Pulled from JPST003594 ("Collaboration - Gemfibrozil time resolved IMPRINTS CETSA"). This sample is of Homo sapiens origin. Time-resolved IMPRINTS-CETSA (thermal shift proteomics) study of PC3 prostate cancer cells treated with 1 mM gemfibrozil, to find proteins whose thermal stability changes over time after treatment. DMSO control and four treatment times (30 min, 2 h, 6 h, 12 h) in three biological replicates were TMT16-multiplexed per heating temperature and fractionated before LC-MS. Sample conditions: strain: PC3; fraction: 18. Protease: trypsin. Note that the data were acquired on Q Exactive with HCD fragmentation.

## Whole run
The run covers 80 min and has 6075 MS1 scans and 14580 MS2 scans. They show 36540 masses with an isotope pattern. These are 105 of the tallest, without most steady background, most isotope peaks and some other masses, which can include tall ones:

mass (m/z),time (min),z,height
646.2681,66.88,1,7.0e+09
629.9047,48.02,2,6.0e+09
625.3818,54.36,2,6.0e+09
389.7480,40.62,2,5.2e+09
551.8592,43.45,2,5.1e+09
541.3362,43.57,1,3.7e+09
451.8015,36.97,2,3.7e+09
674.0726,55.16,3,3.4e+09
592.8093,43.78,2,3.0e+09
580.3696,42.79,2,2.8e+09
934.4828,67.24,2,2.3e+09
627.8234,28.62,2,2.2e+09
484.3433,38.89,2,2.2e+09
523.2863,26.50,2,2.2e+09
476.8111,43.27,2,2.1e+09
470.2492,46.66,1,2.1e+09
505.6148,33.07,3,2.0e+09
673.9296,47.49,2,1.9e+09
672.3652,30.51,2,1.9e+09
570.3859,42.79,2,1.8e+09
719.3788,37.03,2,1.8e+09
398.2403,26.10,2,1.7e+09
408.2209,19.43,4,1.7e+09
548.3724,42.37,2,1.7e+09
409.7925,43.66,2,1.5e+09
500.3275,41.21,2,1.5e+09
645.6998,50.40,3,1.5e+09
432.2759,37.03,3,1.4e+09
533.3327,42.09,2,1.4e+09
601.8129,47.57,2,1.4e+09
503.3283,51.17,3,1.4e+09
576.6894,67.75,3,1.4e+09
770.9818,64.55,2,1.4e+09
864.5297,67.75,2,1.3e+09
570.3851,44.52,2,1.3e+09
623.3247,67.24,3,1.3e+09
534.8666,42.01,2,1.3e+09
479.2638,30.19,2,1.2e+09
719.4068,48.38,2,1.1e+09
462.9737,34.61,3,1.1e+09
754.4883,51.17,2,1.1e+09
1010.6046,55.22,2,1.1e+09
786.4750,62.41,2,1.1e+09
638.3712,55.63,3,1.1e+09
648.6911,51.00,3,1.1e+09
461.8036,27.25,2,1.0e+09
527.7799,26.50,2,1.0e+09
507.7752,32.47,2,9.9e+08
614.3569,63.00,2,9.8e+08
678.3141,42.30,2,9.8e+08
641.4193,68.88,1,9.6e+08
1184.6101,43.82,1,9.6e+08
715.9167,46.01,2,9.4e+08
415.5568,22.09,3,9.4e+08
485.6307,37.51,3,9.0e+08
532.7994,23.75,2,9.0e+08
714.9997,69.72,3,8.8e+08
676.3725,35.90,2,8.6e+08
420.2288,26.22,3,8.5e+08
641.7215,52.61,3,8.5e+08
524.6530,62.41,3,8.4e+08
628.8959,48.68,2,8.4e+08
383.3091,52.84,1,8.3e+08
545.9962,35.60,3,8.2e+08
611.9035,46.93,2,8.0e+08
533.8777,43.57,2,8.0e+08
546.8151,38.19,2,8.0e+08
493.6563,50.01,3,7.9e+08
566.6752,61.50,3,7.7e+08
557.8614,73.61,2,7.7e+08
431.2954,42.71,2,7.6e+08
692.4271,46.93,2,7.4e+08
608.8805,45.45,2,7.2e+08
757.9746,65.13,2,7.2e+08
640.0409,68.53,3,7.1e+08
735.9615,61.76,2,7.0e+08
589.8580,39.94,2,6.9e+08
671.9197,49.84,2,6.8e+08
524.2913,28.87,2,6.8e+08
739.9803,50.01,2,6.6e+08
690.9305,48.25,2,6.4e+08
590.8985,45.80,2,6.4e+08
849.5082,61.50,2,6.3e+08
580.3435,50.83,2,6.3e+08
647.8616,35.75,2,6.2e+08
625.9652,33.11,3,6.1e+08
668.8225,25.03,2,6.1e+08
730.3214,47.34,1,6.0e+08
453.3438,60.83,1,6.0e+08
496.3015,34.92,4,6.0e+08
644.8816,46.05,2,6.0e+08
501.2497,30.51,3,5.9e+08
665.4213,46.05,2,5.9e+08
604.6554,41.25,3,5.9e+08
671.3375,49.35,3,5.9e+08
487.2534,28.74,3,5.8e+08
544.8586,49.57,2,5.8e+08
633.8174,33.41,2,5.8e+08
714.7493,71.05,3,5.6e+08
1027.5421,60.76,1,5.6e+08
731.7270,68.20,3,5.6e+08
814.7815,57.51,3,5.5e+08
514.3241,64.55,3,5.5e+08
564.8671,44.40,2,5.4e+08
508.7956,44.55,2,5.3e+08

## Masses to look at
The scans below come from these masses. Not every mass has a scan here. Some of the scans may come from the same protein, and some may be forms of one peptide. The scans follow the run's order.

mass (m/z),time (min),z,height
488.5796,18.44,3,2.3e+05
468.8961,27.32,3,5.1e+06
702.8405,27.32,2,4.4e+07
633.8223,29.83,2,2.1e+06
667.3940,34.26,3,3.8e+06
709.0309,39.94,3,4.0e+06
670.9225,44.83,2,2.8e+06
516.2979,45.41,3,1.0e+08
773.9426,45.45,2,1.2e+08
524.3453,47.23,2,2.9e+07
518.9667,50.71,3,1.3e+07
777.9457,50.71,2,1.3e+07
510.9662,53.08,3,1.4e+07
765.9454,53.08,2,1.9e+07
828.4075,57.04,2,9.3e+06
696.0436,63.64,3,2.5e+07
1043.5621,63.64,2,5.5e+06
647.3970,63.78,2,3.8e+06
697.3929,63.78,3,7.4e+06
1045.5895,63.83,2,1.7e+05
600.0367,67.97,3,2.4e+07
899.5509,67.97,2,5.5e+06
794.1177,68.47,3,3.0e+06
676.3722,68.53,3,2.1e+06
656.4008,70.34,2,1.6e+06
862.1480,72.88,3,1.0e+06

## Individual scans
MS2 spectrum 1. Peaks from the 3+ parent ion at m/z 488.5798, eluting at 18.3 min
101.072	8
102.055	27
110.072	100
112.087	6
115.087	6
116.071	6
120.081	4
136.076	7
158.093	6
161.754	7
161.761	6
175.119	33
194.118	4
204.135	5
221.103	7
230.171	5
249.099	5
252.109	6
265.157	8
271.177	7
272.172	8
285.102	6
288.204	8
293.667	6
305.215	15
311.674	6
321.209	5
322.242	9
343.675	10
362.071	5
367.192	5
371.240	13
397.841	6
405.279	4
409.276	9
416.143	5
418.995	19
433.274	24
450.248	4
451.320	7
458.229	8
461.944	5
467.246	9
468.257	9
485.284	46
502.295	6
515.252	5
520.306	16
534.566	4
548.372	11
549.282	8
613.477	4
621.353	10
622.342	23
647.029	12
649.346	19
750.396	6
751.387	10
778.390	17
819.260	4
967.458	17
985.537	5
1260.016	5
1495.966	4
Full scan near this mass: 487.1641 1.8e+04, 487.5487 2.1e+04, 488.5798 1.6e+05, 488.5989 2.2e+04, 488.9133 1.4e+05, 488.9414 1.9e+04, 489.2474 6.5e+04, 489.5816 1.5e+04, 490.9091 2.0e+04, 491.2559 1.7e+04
Peak annotations: imm(Q) (101.072) | imm(E) (102.055) | imm(H) (110.072) | imm(R-17) (112.087) | y1-17 (158.093) | y1 (175.119) | int(HN) (252.109) | y2-17 (271.177) | y2 (288.204) | cleaved tag (305.215) | y5-64(2+) (311.674) | y5(2+) (343.675) | y3-64 (371.240) | a1 (405.279) | b1 (433.274) | b5(2+) (458.229) | prec-64(3+) (467.246) | y4-64 (485.284) | b2-18 (502.295) | b6(2+) (515.252) | b2 (520.306) | y4 (549.282) | a3 (621.353) | y5-64 (622.342) | b3 (649.346) | a4 (750.396) | y6-64 (751.387) | b4 (778.390) | y8-64 (967.458)
Peptide candidates:
1. (+304.21)-QSEEHNM(+15.99)LR 0.99
From: Importin-11 (IPO11, Q9UI26)

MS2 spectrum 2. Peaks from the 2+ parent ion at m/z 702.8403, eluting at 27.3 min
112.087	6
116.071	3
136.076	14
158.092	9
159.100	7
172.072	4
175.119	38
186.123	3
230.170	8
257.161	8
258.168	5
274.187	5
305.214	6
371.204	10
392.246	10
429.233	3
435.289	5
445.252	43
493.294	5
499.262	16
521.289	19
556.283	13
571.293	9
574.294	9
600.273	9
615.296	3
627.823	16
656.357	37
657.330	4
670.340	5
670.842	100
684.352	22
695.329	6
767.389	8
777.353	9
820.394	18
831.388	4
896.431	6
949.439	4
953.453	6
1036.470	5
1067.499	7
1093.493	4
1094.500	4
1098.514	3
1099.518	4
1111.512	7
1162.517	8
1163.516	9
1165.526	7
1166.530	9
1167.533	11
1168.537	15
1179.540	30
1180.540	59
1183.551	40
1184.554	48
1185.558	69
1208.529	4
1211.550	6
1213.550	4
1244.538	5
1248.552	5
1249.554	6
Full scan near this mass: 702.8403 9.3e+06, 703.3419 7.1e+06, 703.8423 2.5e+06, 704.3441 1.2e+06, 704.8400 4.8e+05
Peak annotations: imm(R-17) (112.087) | imm(Y) (136.076) | y1-17 (158.092) | y1 (175.119) | y2-17 (257.161) | y2 (274.187) | cleaved tag (305.214) | y3-17 (371.204) | b1 (392.246) | y4 (445.252) | a2 (493.294) | b2 (521.289) | y5-18 (556.283) | y5 (574.294) | a3 (656.357) | y6-64 (657.330) | prec-64(2+) (670.842) | b3 (684.352) | b4-64 (767.389) | y7-64 (820.394) | b4 (831.388) | b5-64 (896.431) | y8-64 (949.439) | b6-64 (953.453) | b7-64 (1067.499)
Peptide candidates:
1. (+304.21)-SEYM(+15.99)EGNVR 0.99
From: Aminopeptidase N (ANPEP, P15144)

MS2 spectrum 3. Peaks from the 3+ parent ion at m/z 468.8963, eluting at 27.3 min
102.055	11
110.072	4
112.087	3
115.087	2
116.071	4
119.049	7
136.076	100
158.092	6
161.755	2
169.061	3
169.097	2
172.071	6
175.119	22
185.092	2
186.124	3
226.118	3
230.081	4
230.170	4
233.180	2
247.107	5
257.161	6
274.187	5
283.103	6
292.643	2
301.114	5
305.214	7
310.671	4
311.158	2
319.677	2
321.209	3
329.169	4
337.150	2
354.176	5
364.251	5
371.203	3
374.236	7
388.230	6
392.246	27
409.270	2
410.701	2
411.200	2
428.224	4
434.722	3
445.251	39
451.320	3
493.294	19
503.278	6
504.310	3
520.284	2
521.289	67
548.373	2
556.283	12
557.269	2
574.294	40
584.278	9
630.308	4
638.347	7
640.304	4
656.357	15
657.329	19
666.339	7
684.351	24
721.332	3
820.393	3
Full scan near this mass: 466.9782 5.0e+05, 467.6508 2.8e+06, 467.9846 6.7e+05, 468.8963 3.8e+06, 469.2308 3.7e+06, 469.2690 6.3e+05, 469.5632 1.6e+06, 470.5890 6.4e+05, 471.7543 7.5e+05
Same neutral mass as scan 2, at another charge and at about the same time. The peaks in common include that scan's b1, b2, b3, y1, y2, y4 and y5.
Peak annotations: imm(E) (102.055) | imm(R-17) (112.087) | imm(Y) (136.076) | y1-17 (158.092) | int(GN) (172.071) | y1 (175.119) | y2-17 (257.161) | y2 (274.187) | int(EGN-18) (283.103) | int(EGN) (301.114) | cleaved tag (305.214) | a1 (364.251) | y3-17 (371.203) | y3 (388.230) | b1 (392.246) | y4-17 (428.224) | y4 (445.251) | a2 (493.294) | b2-18 (503.278) | b2 (521.289) | y5-18 (556.283) | y5-17 (557.269) | y5 (574.294) | a3 (656.357) | y6-64 (657.329) | b3-18 (666.339) | b3 (684.351) | y6 (721.332) | y7-64 (820.393)
Peptide candidates:
1. (+304.21)-SEYM(+15.99)EGNVR 0.99
From: Aminopeptidase N (ANPEP, P15144)

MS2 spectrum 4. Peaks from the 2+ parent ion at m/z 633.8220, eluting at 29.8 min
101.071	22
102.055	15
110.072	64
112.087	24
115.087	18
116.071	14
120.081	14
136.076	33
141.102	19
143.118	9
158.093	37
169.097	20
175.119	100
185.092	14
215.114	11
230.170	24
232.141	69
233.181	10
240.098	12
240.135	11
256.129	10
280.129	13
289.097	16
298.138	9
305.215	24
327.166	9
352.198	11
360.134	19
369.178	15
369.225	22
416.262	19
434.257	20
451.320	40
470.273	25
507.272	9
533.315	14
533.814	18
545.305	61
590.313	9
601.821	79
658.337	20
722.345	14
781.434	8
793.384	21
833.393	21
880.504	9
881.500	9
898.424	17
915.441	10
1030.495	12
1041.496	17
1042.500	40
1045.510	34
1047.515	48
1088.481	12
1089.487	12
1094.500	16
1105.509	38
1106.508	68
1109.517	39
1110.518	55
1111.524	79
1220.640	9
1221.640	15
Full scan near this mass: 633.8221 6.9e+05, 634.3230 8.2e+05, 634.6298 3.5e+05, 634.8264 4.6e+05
Peak annotations: imm(Q) (101.071) | imm(E) (102.055) | imm(R-17) (112.087) | y1-17 (158.093) | y1 (175.119) | y2-17 (215.114) | y2 (232.141) | cleaved tag (305.215) | int(C(+57.02)QA) (360.134) | b1 (434.257) | y5 (545.305) | b3 (722.345) | b4 (793.384) | y7 (833.393)
Peptide candidates:
1. (+304.21)-EC(+57.02)QALEGR 0.98
From: NF-kappa-B essential modulator (IKBKG, Q9Y6K9)

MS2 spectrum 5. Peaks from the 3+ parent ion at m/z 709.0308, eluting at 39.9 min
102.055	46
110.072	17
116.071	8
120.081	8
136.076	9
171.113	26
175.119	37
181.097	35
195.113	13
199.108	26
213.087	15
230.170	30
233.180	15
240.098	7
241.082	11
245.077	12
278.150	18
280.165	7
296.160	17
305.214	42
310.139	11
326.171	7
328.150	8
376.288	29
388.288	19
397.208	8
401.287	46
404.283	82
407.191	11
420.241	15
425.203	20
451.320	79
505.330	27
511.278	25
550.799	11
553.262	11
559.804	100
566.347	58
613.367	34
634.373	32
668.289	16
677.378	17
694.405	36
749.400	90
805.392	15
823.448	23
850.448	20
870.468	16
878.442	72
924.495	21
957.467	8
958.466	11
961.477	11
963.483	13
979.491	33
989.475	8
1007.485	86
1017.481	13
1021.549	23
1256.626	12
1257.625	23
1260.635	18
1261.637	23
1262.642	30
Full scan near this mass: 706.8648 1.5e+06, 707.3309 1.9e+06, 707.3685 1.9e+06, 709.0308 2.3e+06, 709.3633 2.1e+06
Peak annotations: imm(E) (102.055) | int(PT-28) (171.113) | int(PT-18) (181.097) | int(PP) (195.113) | int(PT) (199.108) | int(ED) (245.077) | int(PPT-18) (278.150) | int(PPT) (296.160) | cleaved tag (305.214) | int(PTE-18) (310.139) | int(PTE) (328.150) | a1 (376.288) | b1 (404.283) | int(EPPT) (425.203) | y1 (451.320) | b2 (505.330) | y6(2+) (511.278) | y7-18(2+) (550.799) | int(PPTEQ) (553.262) | y7(2+) (559.804) | y2 (566.347) | b3 (634.373) | int(PPTEQD) (668.289) | y3-17 (677.378) | y3 (694.405) | b4 (749.400) | y4 (823.448) | a5 (850.448) | b5 (878.442) | y5 (924.495) | a6 (979.491) | b6-18 (989.475) | b6 (1007.485) | y6 (1021.549)
Peptide candidates:
1. (+304.21)-VTEDEEPPTEQDK(+304.21) 0.99
From: Importin-11 (IPO11, Q9UI26)

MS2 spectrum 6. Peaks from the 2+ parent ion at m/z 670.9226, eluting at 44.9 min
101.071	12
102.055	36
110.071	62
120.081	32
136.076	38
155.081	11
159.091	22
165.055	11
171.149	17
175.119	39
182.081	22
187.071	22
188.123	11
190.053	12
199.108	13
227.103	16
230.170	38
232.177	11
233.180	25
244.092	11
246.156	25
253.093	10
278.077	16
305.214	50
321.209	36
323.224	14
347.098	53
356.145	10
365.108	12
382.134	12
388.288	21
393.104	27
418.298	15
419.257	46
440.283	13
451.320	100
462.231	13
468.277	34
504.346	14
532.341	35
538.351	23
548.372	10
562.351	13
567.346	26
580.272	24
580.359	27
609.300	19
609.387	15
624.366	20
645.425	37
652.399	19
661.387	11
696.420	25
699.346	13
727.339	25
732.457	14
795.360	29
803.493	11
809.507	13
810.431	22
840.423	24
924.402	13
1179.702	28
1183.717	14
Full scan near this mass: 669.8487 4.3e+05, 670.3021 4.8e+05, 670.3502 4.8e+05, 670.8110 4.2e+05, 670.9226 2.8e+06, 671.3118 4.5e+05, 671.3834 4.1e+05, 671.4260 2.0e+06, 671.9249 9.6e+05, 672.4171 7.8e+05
Peak annotations: cleaved tag (305.214) | b1 (419.257) | y1 (451.320) | a2 (504.346) | b2 (532.341) | y2 (538.351) | y3 (609.387) | b3 (645.425) | y4 (696.420) | b4 (732.457) | b5 (803.493) | y5 (809.507)
Peptide candidates:
1. (+304.21)-NLLSASK(+304.21) 0.99
From: COP9 signalosome complex subunit 4 (COPS4, Q9BT78) (or a close relative)

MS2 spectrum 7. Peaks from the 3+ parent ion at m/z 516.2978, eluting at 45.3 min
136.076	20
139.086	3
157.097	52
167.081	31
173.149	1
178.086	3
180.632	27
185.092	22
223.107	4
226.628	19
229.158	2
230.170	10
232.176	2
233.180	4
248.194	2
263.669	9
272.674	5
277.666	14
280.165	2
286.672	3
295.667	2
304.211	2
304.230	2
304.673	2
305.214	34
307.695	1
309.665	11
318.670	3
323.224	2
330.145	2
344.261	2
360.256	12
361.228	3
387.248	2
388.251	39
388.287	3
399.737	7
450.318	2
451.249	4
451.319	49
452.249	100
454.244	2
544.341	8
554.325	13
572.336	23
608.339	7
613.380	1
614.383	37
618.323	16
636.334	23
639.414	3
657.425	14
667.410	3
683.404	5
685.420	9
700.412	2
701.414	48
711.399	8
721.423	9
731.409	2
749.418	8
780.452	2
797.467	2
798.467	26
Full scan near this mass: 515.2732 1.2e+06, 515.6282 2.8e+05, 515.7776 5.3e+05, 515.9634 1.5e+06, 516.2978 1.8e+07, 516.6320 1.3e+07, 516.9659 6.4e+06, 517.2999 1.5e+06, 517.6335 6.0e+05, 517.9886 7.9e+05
Peak annotations: imm(Y) (136.076) | int(PS-28) (157.097) | int(PS-18) (167.081) | int(PS) (185.092) | cleaved tag (305.214) | y2(2+) (307.695) | y4(2+) (399.737) | y1 (451.319) | b1 (452.249) | b3-64 (572.336) | a3 (608.339) | y2 (614.383) | b3-18 (618.323) | b3 (636.334) | y3-18 (683.404) | b4-64 (685.420) | y3 (701.414) | a4 (721.423) | b4-18 (731.409) | b4 (749.418) | y4-18 (780.452) | y4 (798.467)
Peptide candidates:
1. (+304.21)-M(+15.99)PSLPSYK(+304.21) 0.99
From: Transketolase (TKT, P29401)

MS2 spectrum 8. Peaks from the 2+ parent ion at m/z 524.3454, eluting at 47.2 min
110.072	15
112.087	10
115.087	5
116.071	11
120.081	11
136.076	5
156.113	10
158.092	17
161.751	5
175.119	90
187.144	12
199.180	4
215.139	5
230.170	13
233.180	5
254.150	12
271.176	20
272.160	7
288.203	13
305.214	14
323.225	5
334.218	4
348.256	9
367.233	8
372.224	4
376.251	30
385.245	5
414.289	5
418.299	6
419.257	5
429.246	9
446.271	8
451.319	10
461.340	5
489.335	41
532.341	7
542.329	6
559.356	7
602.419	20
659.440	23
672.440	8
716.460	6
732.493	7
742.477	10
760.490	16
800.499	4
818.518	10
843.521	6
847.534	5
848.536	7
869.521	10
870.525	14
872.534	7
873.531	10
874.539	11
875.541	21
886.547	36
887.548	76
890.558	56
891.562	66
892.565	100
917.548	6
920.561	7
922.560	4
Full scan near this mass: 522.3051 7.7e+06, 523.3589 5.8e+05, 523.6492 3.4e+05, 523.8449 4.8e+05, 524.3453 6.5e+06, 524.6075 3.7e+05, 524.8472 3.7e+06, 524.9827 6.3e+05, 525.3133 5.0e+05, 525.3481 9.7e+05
Peak annotations: imm(R-17) (112.087) | y1-17 (158.092) | y1 (175.119) | int(LGT-18) (254.150) | y2-17 (271.176) | int(LGT) (272.160) | y2 (288.203) | cleaved tag (305.214) | a1 (348.256) | y3-17 (372.224) | b1 (376.251) | int(LLGT) (385.245) | y4-17 (429.246) | y4 (446.271) | a2 (461.340) | b2 (489.335) | y5-17 (542.329) | y5 (559.356) | b3 (602.419) | b4 (659.440) | y6 (672.440) | a5 (732.493) | b5-18 (742.477) | b5 (760.490)
Peptide candidates:
1. (+304.21)-ALLGTIR 0.98
From: ATP synthase F(1) complex subunit alpha, mitochondrial (ATP5F1A, P25705) (or a close relative)

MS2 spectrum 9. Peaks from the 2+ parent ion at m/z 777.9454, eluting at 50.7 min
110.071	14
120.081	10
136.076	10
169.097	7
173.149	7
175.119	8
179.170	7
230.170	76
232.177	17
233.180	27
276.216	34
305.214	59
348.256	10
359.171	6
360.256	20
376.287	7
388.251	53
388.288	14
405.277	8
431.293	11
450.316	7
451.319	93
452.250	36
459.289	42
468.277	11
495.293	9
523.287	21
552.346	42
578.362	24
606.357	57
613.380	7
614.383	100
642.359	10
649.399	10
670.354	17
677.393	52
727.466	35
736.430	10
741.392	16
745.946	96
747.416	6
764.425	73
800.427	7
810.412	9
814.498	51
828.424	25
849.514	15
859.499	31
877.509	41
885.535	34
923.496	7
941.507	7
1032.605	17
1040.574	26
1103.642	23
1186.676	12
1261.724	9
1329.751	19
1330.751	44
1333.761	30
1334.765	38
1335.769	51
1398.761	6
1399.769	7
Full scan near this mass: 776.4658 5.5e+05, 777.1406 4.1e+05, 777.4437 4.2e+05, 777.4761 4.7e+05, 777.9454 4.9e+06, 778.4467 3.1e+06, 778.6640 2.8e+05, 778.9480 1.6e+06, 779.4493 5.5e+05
Peak annotations: imm(F) (120.081) | imm(Y) (136.076) | cleaved tag (305.214) | y1 (451.319) | b1 (452.250) | b2-64 (459.289) | a2 (495.293) | b2 (523.287) | b3-64 (606.357) | y2 (614.383) | a3 (642.359) | b3 (670.354) | b4-64 (677.393) | y3 (727.466) | b4 (741.392) | prec-64(2+) (745.946) | b5-64 (764.425) | a5 (800.427) | b5-18 (810.412) | y4 (814.498) | b5 (828.424) | b6-64 (877.509) | y5 (885.535) | b6-18 (923.496) | b6 (941.507) | y6 (1032.605) | b7-64 (1040.574) | y7 (1103.642)
Peptide candidates:
1. (+304.21)-M(+15.99)AFASIYK(+304.21) 0.99
From: Transketolase (TKT, P29401)

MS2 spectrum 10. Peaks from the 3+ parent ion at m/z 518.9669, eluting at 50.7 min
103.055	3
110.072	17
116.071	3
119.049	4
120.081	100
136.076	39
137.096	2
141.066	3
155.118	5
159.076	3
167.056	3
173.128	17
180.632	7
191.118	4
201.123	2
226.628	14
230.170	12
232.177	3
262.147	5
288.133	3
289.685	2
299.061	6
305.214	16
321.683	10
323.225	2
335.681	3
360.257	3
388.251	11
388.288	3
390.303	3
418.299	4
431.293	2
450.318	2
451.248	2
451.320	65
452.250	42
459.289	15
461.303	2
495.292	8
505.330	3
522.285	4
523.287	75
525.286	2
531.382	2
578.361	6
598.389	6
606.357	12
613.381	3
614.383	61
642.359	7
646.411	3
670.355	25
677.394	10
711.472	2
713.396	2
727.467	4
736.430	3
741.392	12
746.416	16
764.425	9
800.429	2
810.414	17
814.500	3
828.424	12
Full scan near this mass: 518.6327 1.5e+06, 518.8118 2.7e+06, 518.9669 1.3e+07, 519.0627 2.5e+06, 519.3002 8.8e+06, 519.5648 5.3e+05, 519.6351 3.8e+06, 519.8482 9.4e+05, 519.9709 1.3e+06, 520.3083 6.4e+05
Same neutral mass as scan 9, at another charge and at about the same time. The peaks in common include scan 9's b2, b3, b4, b5, y1, y2, y3 and y4.
Peak annotations: imm(F) (120.081) | imm(Y) (136.076) | int(AS-18) (141.066) | int(AS) (159.076) | int(SI-28) (173.128) | int(SI) (201.123) | cleaved tag (305.214) | y1 (451.320) | b1 (452.250) | b2-64 (459.289) | a2 (495.292) | b2 (523.287) | b3-64 (606.357) | y2 (614.383) | a3 (642.359) | b3 (670.355) | b4-64 (677.394) | a4 (713.396) | y3 (727.467) | b4 (741.392) | b5-64 (764.425) | a5 (800.429) | b5-18 (810.414) | y4 (814.500) | b5 (828.424)
Peptide candidates:
1. (+304.21)-M(+15.99)AFASIYK(+304.21) 0.99
From: Transketolase (TKT, P29401)

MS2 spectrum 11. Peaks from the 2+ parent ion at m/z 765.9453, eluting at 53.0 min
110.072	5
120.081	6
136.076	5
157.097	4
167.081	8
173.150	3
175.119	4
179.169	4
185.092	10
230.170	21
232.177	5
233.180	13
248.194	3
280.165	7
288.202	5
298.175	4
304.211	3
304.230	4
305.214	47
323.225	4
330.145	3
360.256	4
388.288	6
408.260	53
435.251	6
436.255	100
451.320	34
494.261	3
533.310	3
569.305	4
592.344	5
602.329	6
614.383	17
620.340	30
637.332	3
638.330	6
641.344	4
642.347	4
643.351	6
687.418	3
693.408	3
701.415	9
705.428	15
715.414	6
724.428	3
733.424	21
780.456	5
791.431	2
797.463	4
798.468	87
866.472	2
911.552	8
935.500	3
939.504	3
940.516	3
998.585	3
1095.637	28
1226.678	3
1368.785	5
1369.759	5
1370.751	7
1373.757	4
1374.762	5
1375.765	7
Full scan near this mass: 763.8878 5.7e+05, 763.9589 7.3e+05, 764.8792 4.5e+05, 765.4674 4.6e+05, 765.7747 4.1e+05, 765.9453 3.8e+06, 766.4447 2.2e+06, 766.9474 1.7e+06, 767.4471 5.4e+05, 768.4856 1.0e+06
Against scan 7, this peptide measures about 16.00 Da lighter. Shared peaks include scan 7's y1, y2, y3 and y4. Moved by the same mass: scan 7's b1 to 436.255, b3 to 620.340, b4 to 733.424.
Peak annotations: imm(Y) (136.076) | int(PS-28) (157.097) | int(PS-18) (167.081) | int(PS) (185.092) | int(PSL-18) (280.165) | int(PSL) (298.175) | cleaved tag (305.214) | a1 (408.260) | b1 (436.255) | y1 (451.320) | b2 (533.310) | a3 (592.344) | b3-18 (602.329) | y2 (614.383) | b3 (620.340) | y3 (701.415) | a4 (705.428) | b4-18 (715.414) | b4 (733.424) | y4-18 (780.456) | y4 (798.468) | y5 (911.552) | y6 (998.585) | y7 (1095.637)
Peptide candidates:
1. (+304.21)-MPSLPSYK(+304.21) 0.99
From: Transketolase (TKT, P29401)

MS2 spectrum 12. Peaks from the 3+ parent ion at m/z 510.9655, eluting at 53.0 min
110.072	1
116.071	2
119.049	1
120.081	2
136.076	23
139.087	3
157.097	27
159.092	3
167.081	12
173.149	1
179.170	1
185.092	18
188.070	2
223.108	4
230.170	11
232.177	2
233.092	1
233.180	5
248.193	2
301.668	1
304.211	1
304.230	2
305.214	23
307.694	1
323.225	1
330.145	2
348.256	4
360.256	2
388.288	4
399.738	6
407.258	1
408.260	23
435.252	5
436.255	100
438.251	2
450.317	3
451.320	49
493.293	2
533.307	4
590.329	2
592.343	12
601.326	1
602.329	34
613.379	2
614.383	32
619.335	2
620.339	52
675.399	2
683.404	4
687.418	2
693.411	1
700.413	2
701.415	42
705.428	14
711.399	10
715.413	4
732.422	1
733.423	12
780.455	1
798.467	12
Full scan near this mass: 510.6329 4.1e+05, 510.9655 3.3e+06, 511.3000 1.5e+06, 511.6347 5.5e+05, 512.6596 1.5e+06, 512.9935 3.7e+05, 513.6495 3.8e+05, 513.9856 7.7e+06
Same neutral mass as scan 11, in a different charge state and at about the same time. Shared peaks include scan 11's b1, b2, b3, b4, y1, y2, y3 and y4.
Peak annotations: imm(Y) (136.076) | int(PS-28) (157.097) | int(PS-18) (167.081) | int(PS) (185.092) | cleaved tag (305.214) | y2(2+) (307.694) | y4(2+) (399.738) | a1 (408.260) | b1 (436.255) | y1 (451.320) | b2 (533.307) | a3 (592.343) | b3-18 (602.329) | y2 (614.383) | b3 (620.339) | y3-18 (683.404) | y3 (701.415) | a4 (705.428) | b4-18 (715.413) | b4 (733.423) | y4-18 (780.455) | y4 (798.467)
Peptide candidates:
1. (+304.21)-MPSLPSYK(+304.21) 0.99
From: Transketolase (TKT, P29401)

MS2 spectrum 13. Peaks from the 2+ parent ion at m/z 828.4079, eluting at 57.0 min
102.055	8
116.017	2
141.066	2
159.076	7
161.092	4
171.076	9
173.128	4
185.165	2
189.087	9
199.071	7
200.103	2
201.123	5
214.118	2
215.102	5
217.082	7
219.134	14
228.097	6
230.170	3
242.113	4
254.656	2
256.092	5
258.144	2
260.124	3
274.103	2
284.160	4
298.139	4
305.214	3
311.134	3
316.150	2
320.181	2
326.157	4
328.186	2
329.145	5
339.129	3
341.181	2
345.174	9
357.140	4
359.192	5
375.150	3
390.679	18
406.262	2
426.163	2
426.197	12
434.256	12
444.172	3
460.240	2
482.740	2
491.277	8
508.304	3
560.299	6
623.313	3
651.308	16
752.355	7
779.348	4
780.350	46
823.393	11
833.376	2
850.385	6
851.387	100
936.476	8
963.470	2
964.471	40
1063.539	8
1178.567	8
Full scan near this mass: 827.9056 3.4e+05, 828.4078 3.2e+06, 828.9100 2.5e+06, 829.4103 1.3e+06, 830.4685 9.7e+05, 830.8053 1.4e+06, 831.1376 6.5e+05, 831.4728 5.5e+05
Peak annotations: imm(E) (102.055) | int(TG-18) (141.066) | int(TG) (159.076) | int(TS-28) (161.092) | int(TS-18) (171.076) | int(TS) (189.087) | int(DT-18) (199.071) | y2-18 (201.123) | int(VD) (215.102) | int(DT) (217.082) | y2 (219.134) | int(TGT-18) (242.113) | int(DTG-18) (256.092) | int(TGT) (260.124) | int(DTG) (274.103) | int(VDT-18) (298.139) | cleaved tag (305.214) | int(VDT) (316.150) | y3 (320.181) | int(IVD) (328.186) | y4-18 (359.192) | int(DTGT) (375.150) | a1 (406.262) | b1 (434.256) | y5-18 (460.240) | b2 (491.277) | a3 (623.313) | b3 (651.308) | a4 (752.355) | b4 (780.350) | a5 (823.393) | b5-18 (833.376) | b5 (851.387) | a6 (936.476) | b6 (964.471) | b7 (1063.539) | b8 (1178.567)
Peptide candidates:
1. (+304.21)-EGC(+57.02)EAIVDTGTSL 0.99
From: Cathepsin D (CTSD, P07339)

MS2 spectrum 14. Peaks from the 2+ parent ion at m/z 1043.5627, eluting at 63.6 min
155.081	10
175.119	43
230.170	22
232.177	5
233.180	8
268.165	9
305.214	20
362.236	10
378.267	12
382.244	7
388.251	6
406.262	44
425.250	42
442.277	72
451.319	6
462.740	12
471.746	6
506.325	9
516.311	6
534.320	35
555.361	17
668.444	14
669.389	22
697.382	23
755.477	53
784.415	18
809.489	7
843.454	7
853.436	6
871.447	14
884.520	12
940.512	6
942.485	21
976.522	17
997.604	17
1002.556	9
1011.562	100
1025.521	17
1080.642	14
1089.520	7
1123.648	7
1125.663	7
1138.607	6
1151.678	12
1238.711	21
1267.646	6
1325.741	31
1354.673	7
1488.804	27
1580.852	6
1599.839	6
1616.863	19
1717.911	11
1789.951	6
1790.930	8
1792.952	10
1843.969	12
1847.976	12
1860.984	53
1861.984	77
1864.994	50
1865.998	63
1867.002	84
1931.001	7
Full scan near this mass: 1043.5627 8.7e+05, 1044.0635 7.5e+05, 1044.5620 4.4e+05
Peak annotations: y1 (175.119) | int(LPG) (268.165) | cleaved tag (305.214) | a1 (378.267) | b1 (406.262) | y4-17 (425.250) | y4 (442.277) | a2 (506.325) | b2-18 (516.311) | b2 (534.320) | y5 (555.361) | y6 (668.444) | a3 (669.389) | b3 (697.382) | y7 (755.477) | b4 (784.415) | a5 (843.454) | b5-18 (853.436) | b5 (871.447) | y8 (884.520) | b6 (942.485) | y9 (997.604) | prec-64(2+) (1011.562) | b7-64 (1025.521) | y10-64 (1080.642) | b7 (1089.520) | b8-64 (1138.607) | y11-64 (1151.678) | y12-64 (1238.711) | b9-64 (1267.646) | y13-64 (1325.741) | b10-64 (1354.673) | y14-64 (1488.804) | b12-64 (1580.852) | y15-64 (1616.863)
Peptide candidates:
1. (+304.21)-TQYSSAM(+15.99)LESLLPGIR 0.99
From: Puromycin-sensitive aminopeptidase (NPEPPS, P55786)

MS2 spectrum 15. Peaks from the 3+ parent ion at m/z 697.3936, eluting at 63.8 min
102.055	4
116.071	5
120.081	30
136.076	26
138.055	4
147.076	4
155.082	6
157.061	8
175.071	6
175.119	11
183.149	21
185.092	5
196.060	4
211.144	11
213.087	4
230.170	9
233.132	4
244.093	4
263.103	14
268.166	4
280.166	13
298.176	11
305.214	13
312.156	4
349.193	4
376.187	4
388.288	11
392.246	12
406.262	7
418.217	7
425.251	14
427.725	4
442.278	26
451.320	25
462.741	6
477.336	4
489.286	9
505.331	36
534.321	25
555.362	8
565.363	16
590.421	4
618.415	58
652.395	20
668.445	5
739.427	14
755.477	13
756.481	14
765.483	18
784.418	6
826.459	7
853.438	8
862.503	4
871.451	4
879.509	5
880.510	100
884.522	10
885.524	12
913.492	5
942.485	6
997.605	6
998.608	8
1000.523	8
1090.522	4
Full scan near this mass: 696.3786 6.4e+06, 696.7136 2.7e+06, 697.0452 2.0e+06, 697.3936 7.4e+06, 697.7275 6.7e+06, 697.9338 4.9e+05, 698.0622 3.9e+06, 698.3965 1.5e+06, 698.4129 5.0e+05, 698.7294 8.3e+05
Peak annotations: imm(F) (120.081) | int(SS-28) (147.076) | int(SS-18) (157.061) | int(SS) (175.071) | int(PL-28) (183.149) | int(DP-28) (185.092) | int(PL) (211.144) | int(DP) (213.087) | int(FD) (263.103) | int(PLS-18) (280.166) | int(PLS) (298.176) | cleaved tag (305.214) | int(LFD) (376.187) | b1 (392.246) | y1 (451.320) | a2 (477.336) | b2 (505.331) | y2 (565.363) | a3 (590.421) | b3 (618.415) | y3 (652.395) | y4 (739.427) | b4 (765.483) | y12-18(2+) (784.418) | y5 (826.459) | b5-18 (862.503) | b5 (880.510) | y6 (913.492) | y7 (1000.523)
Peptide candidates:
1. (+304.21)-SLLFDPLSSSSSNK(+304.21) 0.99
From: Aminopeptidase N (ANPEP, P15144)

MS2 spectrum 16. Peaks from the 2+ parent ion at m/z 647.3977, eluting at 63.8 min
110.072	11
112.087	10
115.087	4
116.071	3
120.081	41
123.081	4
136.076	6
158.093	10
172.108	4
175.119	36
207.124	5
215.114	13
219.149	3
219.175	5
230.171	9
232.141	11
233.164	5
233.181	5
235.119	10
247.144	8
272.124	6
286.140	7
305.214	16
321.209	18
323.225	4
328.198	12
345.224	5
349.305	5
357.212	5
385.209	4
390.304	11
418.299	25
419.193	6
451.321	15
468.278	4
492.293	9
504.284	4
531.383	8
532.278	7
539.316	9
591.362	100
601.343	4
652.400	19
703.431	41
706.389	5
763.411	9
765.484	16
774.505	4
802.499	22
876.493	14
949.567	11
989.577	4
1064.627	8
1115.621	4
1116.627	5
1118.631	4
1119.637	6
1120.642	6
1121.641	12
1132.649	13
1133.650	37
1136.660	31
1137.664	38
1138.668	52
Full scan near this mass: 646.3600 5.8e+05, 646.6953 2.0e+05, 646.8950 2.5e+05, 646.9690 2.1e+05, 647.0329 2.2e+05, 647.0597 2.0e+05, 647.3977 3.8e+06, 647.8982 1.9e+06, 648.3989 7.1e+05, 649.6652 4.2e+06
Peak annotations: imm(R-17) (112.087) | imm(F) (120.081) | y1-17 (158.093) | y1 (175.119) | y2-17 (215.114) | int(VF-28) (219.149) | y2 (232.141) | int(VF) (247.144) | int(GDV) (272.124) | int(LGD) (286.140) | cleaved tag (305.214) | y3-17 (328.198) | y3 (345.224) | int(LGDV) (385.209) | a1 (390.304) | b1 (418.299) | int(GDVF) (419.193) | y4 (492.293) | b2 (531.383) | y5 (591.362) | b4 (703.431) | y6 (706.389) | y7 (763.411) | a5 (774.505) | b5 (802.499) | y8 (876.493) | b6 (949.567)
Peptide candidates:
1. (+304.21)-ILGDVFIGR 0.99
From: Cathepsin D (CTSD, P07339)

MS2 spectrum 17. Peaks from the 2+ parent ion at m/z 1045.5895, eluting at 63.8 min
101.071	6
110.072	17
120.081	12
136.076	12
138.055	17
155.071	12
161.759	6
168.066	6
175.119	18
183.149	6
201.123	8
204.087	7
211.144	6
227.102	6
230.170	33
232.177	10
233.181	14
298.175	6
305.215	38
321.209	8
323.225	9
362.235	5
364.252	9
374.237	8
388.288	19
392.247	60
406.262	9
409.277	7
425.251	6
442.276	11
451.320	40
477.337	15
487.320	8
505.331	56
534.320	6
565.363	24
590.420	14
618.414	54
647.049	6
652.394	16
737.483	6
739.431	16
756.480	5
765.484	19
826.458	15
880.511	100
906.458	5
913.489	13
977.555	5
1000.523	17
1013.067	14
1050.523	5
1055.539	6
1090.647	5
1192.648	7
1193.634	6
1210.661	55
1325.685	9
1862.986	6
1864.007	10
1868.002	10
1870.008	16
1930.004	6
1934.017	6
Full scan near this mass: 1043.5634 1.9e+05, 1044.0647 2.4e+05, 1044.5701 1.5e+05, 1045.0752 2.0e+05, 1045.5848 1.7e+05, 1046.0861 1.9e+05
The same neutral mass as scan 15, in a different charge state and at about the same time. Recurring here: that scan's b5, y1, y2, y3, y4, y5, y6 and y7.
Peak annotations: imm(F) (120.081) | int(PL-28) (183.149) | int(LS) (201.123) | int(PL) (211.144) | int(PLS) (298.175) | cleaved tag (305.215) | a1 (364.252) | b1 (392.247) | y1 (451.320) | a2 (477.337) | b2-18 (487.320) | b2 (505.331) | y2 (565.363) | a3 (590.420) | b3 (618.414) | y3 (652.394) | a4 (737.483) | y4 (739.431) | b4 (765.484) | y5 (826.458) | b5 (880.511) | y6 (913.489) | b6 (977.555) | y7 (1000.523) | b7 (1090.647) | y9-18 (1192.648) | y9-17 (1193.634) | y9 (1210.661) | y10 (1325.685)
Peptide candidates:
1. (+304.21)-SLLFDPLSSSSSNK(+304.21) 0.99
From: Aminopeptidase N (ANPEP, P15144)

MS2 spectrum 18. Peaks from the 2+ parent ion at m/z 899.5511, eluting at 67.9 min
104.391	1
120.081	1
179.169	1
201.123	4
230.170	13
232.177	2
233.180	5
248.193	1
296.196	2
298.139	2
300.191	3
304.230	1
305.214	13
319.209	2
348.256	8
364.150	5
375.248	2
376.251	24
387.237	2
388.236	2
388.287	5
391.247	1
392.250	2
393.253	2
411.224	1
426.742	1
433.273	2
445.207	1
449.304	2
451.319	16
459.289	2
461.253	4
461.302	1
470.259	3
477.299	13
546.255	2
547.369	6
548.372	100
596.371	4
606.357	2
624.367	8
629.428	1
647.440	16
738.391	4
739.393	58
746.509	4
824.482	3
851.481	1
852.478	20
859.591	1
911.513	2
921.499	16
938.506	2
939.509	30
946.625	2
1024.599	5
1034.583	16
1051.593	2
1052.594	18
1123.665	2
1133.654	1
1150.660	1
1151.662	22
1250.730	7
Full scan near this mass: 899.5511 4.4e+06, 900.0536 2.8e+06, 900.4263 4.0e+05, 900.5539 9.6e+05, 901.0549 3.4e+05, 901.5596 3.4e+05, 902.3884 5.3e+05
Peak annotations: imm(F) (120.081) | int(IS) (201.123) | int(VVP) (296.196) | int(SLV) (300.191) | cleaved tag (305.214) | a1 (348.256) | int(TFD) (364.150) | b1 (376.251) | a2 (449.304) | y1 (451.319) | b2-18 (459.289) | b2 (477.299) | y2 (548.372) | a3 (596.371) | b3-18 (606.357) | b3 (624.367) | y3-18 (629.428) | y3 (647.440) | b4 (739.393) | y4 (746.509) | a5 (824.482) | b5 (852.478) | y5 (859.591) | a6 (911.513) | b6-18 (921.499) | b6 (939.509) | y6 (946.625) | a7 (1024.599) | b7-18 (1034.583) | b7 (1052.594) | a8 (1123.665) | b8-18 (1133.654) | b8 (1151.662) | b9 (1250.730)
Peptide candidates:
1. (+304.21)-ATFDISLVVPK(+304.21) 0.99
From: Puromycin-sensitive aminopeptidase (NPEPPS, P55786) (or a close relative)

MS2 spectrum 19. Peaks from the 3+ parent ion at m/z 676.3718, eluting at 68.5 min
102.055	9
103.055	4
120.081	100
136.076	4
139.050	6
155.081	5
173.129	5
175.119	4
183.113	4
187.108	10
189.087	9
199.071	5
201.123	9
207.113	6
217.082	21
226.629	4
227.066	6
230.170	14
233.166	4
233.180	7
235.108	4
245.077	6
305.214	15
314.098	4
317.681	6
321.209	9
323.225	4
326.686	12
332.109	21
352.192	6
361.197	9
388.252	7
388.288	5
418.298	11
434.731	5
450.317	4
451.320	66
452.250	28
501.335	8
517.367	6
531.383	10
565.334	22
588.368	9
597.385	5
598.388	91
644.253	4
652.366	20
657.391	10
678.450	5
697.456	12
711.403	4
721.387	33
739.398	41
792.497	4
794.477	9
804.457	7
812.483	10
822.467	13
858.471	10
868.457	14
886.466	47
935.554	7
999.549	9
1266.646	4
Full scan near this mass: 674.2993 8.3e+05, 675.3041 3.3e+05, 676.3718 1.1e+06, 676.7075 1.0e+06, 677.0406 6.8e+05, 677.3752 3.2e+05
Peak annotations: imm(E) (102.055) | imm(F) (120.081) | int(LS-28) (173.129) | int(LS-18) (183.113) | int(SE-28) (189.087) | int(SE-18) (199.071) | int(LS) (201.123) | int(SF-28) (207.113) | int(SE) (217.082) | int(ED-18) (227.066) | int(SF) (235.108) | int(ED) (245.077) | cleaved tag (305.214) | int(SED-18) (314.098) | int(SED) (332.109) | y1 (451.320) | b1 (452.250) | b2-64 (501.335) | b2 (565.334) | b3-64 (588.368) | y2 (598.388) | b3 (652.366) | y3 (697.456) | a4 (711.403) | b4-18 (721.387) | b4 (739.398) | y4-18 (794.477) | y4 (812.483) | b5-64 (822.467) | a5 (858.471) | b5-18 (868.457) | b5 (886.466) | b6-64 (935.554) | b6 (999.549) | b9-64 (1266.646)
Peptide candidates:
1. (+304.21)-M(+15.99)LSSFLSEDVFK(+304.21) 0.99
From: Aminopeptidase N (ANPEP, P15144)

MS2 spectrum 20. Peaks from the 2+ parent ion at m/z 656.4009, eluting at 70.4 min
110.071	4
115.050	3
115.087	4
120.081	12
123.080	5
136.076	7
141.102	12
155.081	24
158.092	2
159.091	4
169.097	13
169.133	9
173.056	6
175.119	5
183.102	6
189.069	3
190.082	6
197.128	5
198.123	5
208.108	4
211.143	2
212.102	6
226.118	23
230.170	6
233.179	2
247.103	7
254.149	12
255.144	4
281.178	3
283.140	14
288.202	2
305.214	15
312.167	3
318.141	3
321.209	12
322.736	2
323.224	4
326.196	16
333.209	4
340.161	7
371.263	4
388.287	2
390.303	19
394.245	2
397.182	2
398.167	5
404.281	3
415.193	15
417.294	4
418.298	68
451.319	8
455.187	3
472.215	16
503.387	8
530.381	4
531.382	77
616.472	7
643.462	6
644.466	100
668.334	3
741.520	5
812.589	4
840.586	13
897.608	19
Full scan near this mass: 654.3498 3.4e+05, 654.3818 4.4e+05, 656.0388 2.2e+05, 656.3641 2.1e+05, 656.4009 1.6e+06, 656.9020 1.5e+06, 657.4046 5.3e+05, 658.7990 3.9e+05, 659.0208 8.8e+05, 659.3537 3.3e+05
Peak annotations: y1-18 (115.050) | int(PA-28) (141.102) | int(GP) (155.081) | int(PA) (169.097) | int(PV-28) (169.133) | y2-17 (173.056) | y2 (190.082) | int(PV) (197.128) | int(LP) (211.143) | int(GPA) (226.118) | y3 (247.103) | int(PVG) (254.149) | int(GPAG) (283.140) | cleaved tag (305.214) | y4 (318.141) | a1 (390.303) | y5-17 (398.167) | y5 (415.193) | b1 (418.298) | y6-17 (455.187) | y6 (472.215) | a2 (503.387) | b2 (531.382) | a3 (616.472) | b3 (644.466) | y8 (668.334) | b4 (741.520) | a5 (812.589) | b5 (840.586) | b6 (897.608)
Peptide candidates:
1. (+304.21)-LILPVGPAGGN 0.99
From: Protein-L-isoaspartate(D-aspartate) O-methyltransferase (PCMT1, P22061)

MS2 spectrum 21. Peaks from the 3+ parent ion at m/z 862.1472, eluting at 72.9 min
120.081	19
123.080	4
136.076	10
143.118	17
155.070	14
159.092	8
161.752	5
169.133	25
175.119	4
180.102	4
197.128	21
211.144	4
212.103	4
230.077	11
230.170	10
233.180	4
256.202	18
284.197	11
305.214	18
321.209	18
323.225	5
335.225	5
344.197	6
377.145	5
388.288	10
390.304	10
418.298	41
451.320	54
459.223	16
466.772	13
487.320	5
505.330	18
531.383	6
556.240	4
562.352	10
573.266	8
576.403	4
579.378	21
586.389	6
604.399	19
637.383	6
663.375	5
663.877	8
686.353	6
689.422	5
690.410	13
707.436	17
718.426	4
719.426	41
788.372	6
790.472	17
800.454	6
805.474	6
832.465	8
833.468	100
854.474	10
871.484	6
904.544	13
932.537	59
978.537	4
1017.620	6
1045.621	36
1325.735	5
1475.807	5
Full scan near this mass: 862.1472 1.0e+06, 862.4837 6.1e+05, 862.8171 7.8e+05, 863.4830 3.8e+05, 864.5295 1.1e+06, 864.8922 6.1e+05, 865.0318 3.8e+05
Peak annotations: imm(F) (120.081) | int(PV-28) (169.133) | int(PV) (197.128) | int(LP) (211.144) | int(N(+0.98)N) (230.077) | cleaved tag (305.214) | int(PVF) (344.197) | int(FDN) (377.145) | a1 (390.304) | b1 (418.298) | y1 (451.320) | int(PVFD) (459.223) | b2-18 (487.320) | b2 (505.330) | y2-17 (562.352) | int(PVFDN) (573.266) | a3 (576.403) | y2 (579.378) | b3-18 (586.389) | b3 (604.399) | int(PVFDNL) (686.353) | y3-18 (689.422) | y3-17 (690.410) | y3 (707.436) | b4 (719.426) | y4-64 (790.472) | a5 (805.474) | b5 (833.468) | y4 (854.474) | a6 (904.544) | b6 (932.537) | a7 (1017.620) | b7 (1045.621) | y10-64 (1475.807)
Peptide candidates:
1. (+304.21)-ISVN(+0.98)NVLPVFDNLM(+15.99)QQK(+304.21) 0.98
From: Cathepsin D (CTSD, P07339)

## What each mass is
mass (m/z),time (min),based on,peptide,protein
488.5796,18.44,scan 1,(+304.21)-QSEEHNM(+15.99)LR,IPO11
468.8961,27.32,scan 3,(+304.21)-SEYM(+15.99)EGNVR,ANPEP
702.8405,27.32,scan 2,(+304.21)-SEYM(+15.99)EGNVR,ANPEP
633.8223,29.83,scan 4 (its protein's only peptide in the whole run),(+304.21)-EC(+57.02)QALEGR,IKBKG (rests on one peptide)
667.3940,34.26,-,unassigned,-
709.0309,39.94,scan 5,(+304.21)-VTEDEEPPTEQDK(+304.21),IPO11
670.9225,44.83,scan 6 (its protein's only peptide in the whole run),(+304.21)-NLLSASK(+304.21),COPS4 (or a close relative) (rests on one peptide)
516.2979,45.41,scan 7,(+304.21)-M(+15.99)PSLPSYK(+304.21),TKT
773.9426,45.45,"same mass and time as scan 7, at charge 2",(+304.21)-M(+15.99)PSLPSYK(+304.21),TKT
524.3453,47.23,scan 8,(+304.21)-ALLGTIR,ATP5F1A (or a close relative)
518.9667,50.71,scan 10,(+304.21)-M(+15.99)AFASIYK(+304.21),TKT
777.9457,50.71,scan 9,(+304.21)-M(+15.99)AFASIYK(+304.21),TKT
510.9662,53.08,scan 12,(+304.21)-MPSLPSYK(+304.21),TKT
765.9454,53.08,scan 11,(+304.21)-MPSLPSYK(+304.21),TKT
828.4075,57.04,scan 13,(+304.21)-EGC(+57.02)EAIVDTGTSL,CTSD
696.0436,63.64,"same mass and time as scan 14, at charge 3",(+304.21)-TQYSSAM(+15.99)LESLLPGIR,NPEPPS
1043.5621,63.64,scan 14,(+304.21)-TQYSSAM(+15.99)LESLLPGIR,NPEPPS
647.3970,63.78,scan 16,(+304.21)-ILGDVFIGR,CTSD
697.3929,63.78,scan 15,(+304.21)-SLLFDPLSSSSSNK(+304.21),ANPEP
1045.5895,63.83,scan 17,(+304.21)-SLLFDPLSSSSSNK(+304.21),ANPEP
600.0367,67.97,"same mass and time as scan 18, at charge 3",(+304.21)-ATFDISLVVPK(+304.21),NPEPPS (or a close relative)
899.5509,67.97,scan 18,(+304.21)-ATFDISLVVPK(+304.21),NPEPPS (or a close relative)
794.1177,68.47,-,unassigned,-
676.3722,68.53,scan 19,(+304.21)-M(+15.99)LSSFLSEDVFK(+304.21),ANPEP
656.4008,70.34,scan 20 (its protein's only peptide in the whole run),(+304.21)-LILPVGPAGGN,PCMT1 (rests on one peptide)
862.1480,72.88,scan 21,(+304.21)-ISVN(+0.98)NVLPVFDNLM(+15.99)QQK(+304.21),CTSD

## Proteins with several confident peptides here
- Scans 1 and 5: 2 peptides of Importin-11 (IPO11, Q9UI26). These scans cover residues 612-620 and 905-917 of its 975 residues.
- Scans 2, 3, 15, 17 and 19: 3 peptides of Aminopeptidase N (ANPEP, P15144). These scans cover residues 196-204, 366-379 and 486-497 of its 967 residues.
- Scans 7, 9, 10, 11 and 12: 2 peptides of Transketolase (TKT, P29401). These scans cover residues 167-174 and 303-310 of its 623 residues.
- Scans 13, 16 and 21: 3 peptides of Cathepsin D (CTSD, P07339). These scans cover residues 206-222, 288-300 and 384-392 of its 412 residues.
- Scans 14 and 18: 2 peptides of Puromycin-sensitive aminopeptidase (NPEPPS, P55786). These scans cover residues 198-208 and 591-606 of its 919 residues. 1 of the peptides could also come from a close relative.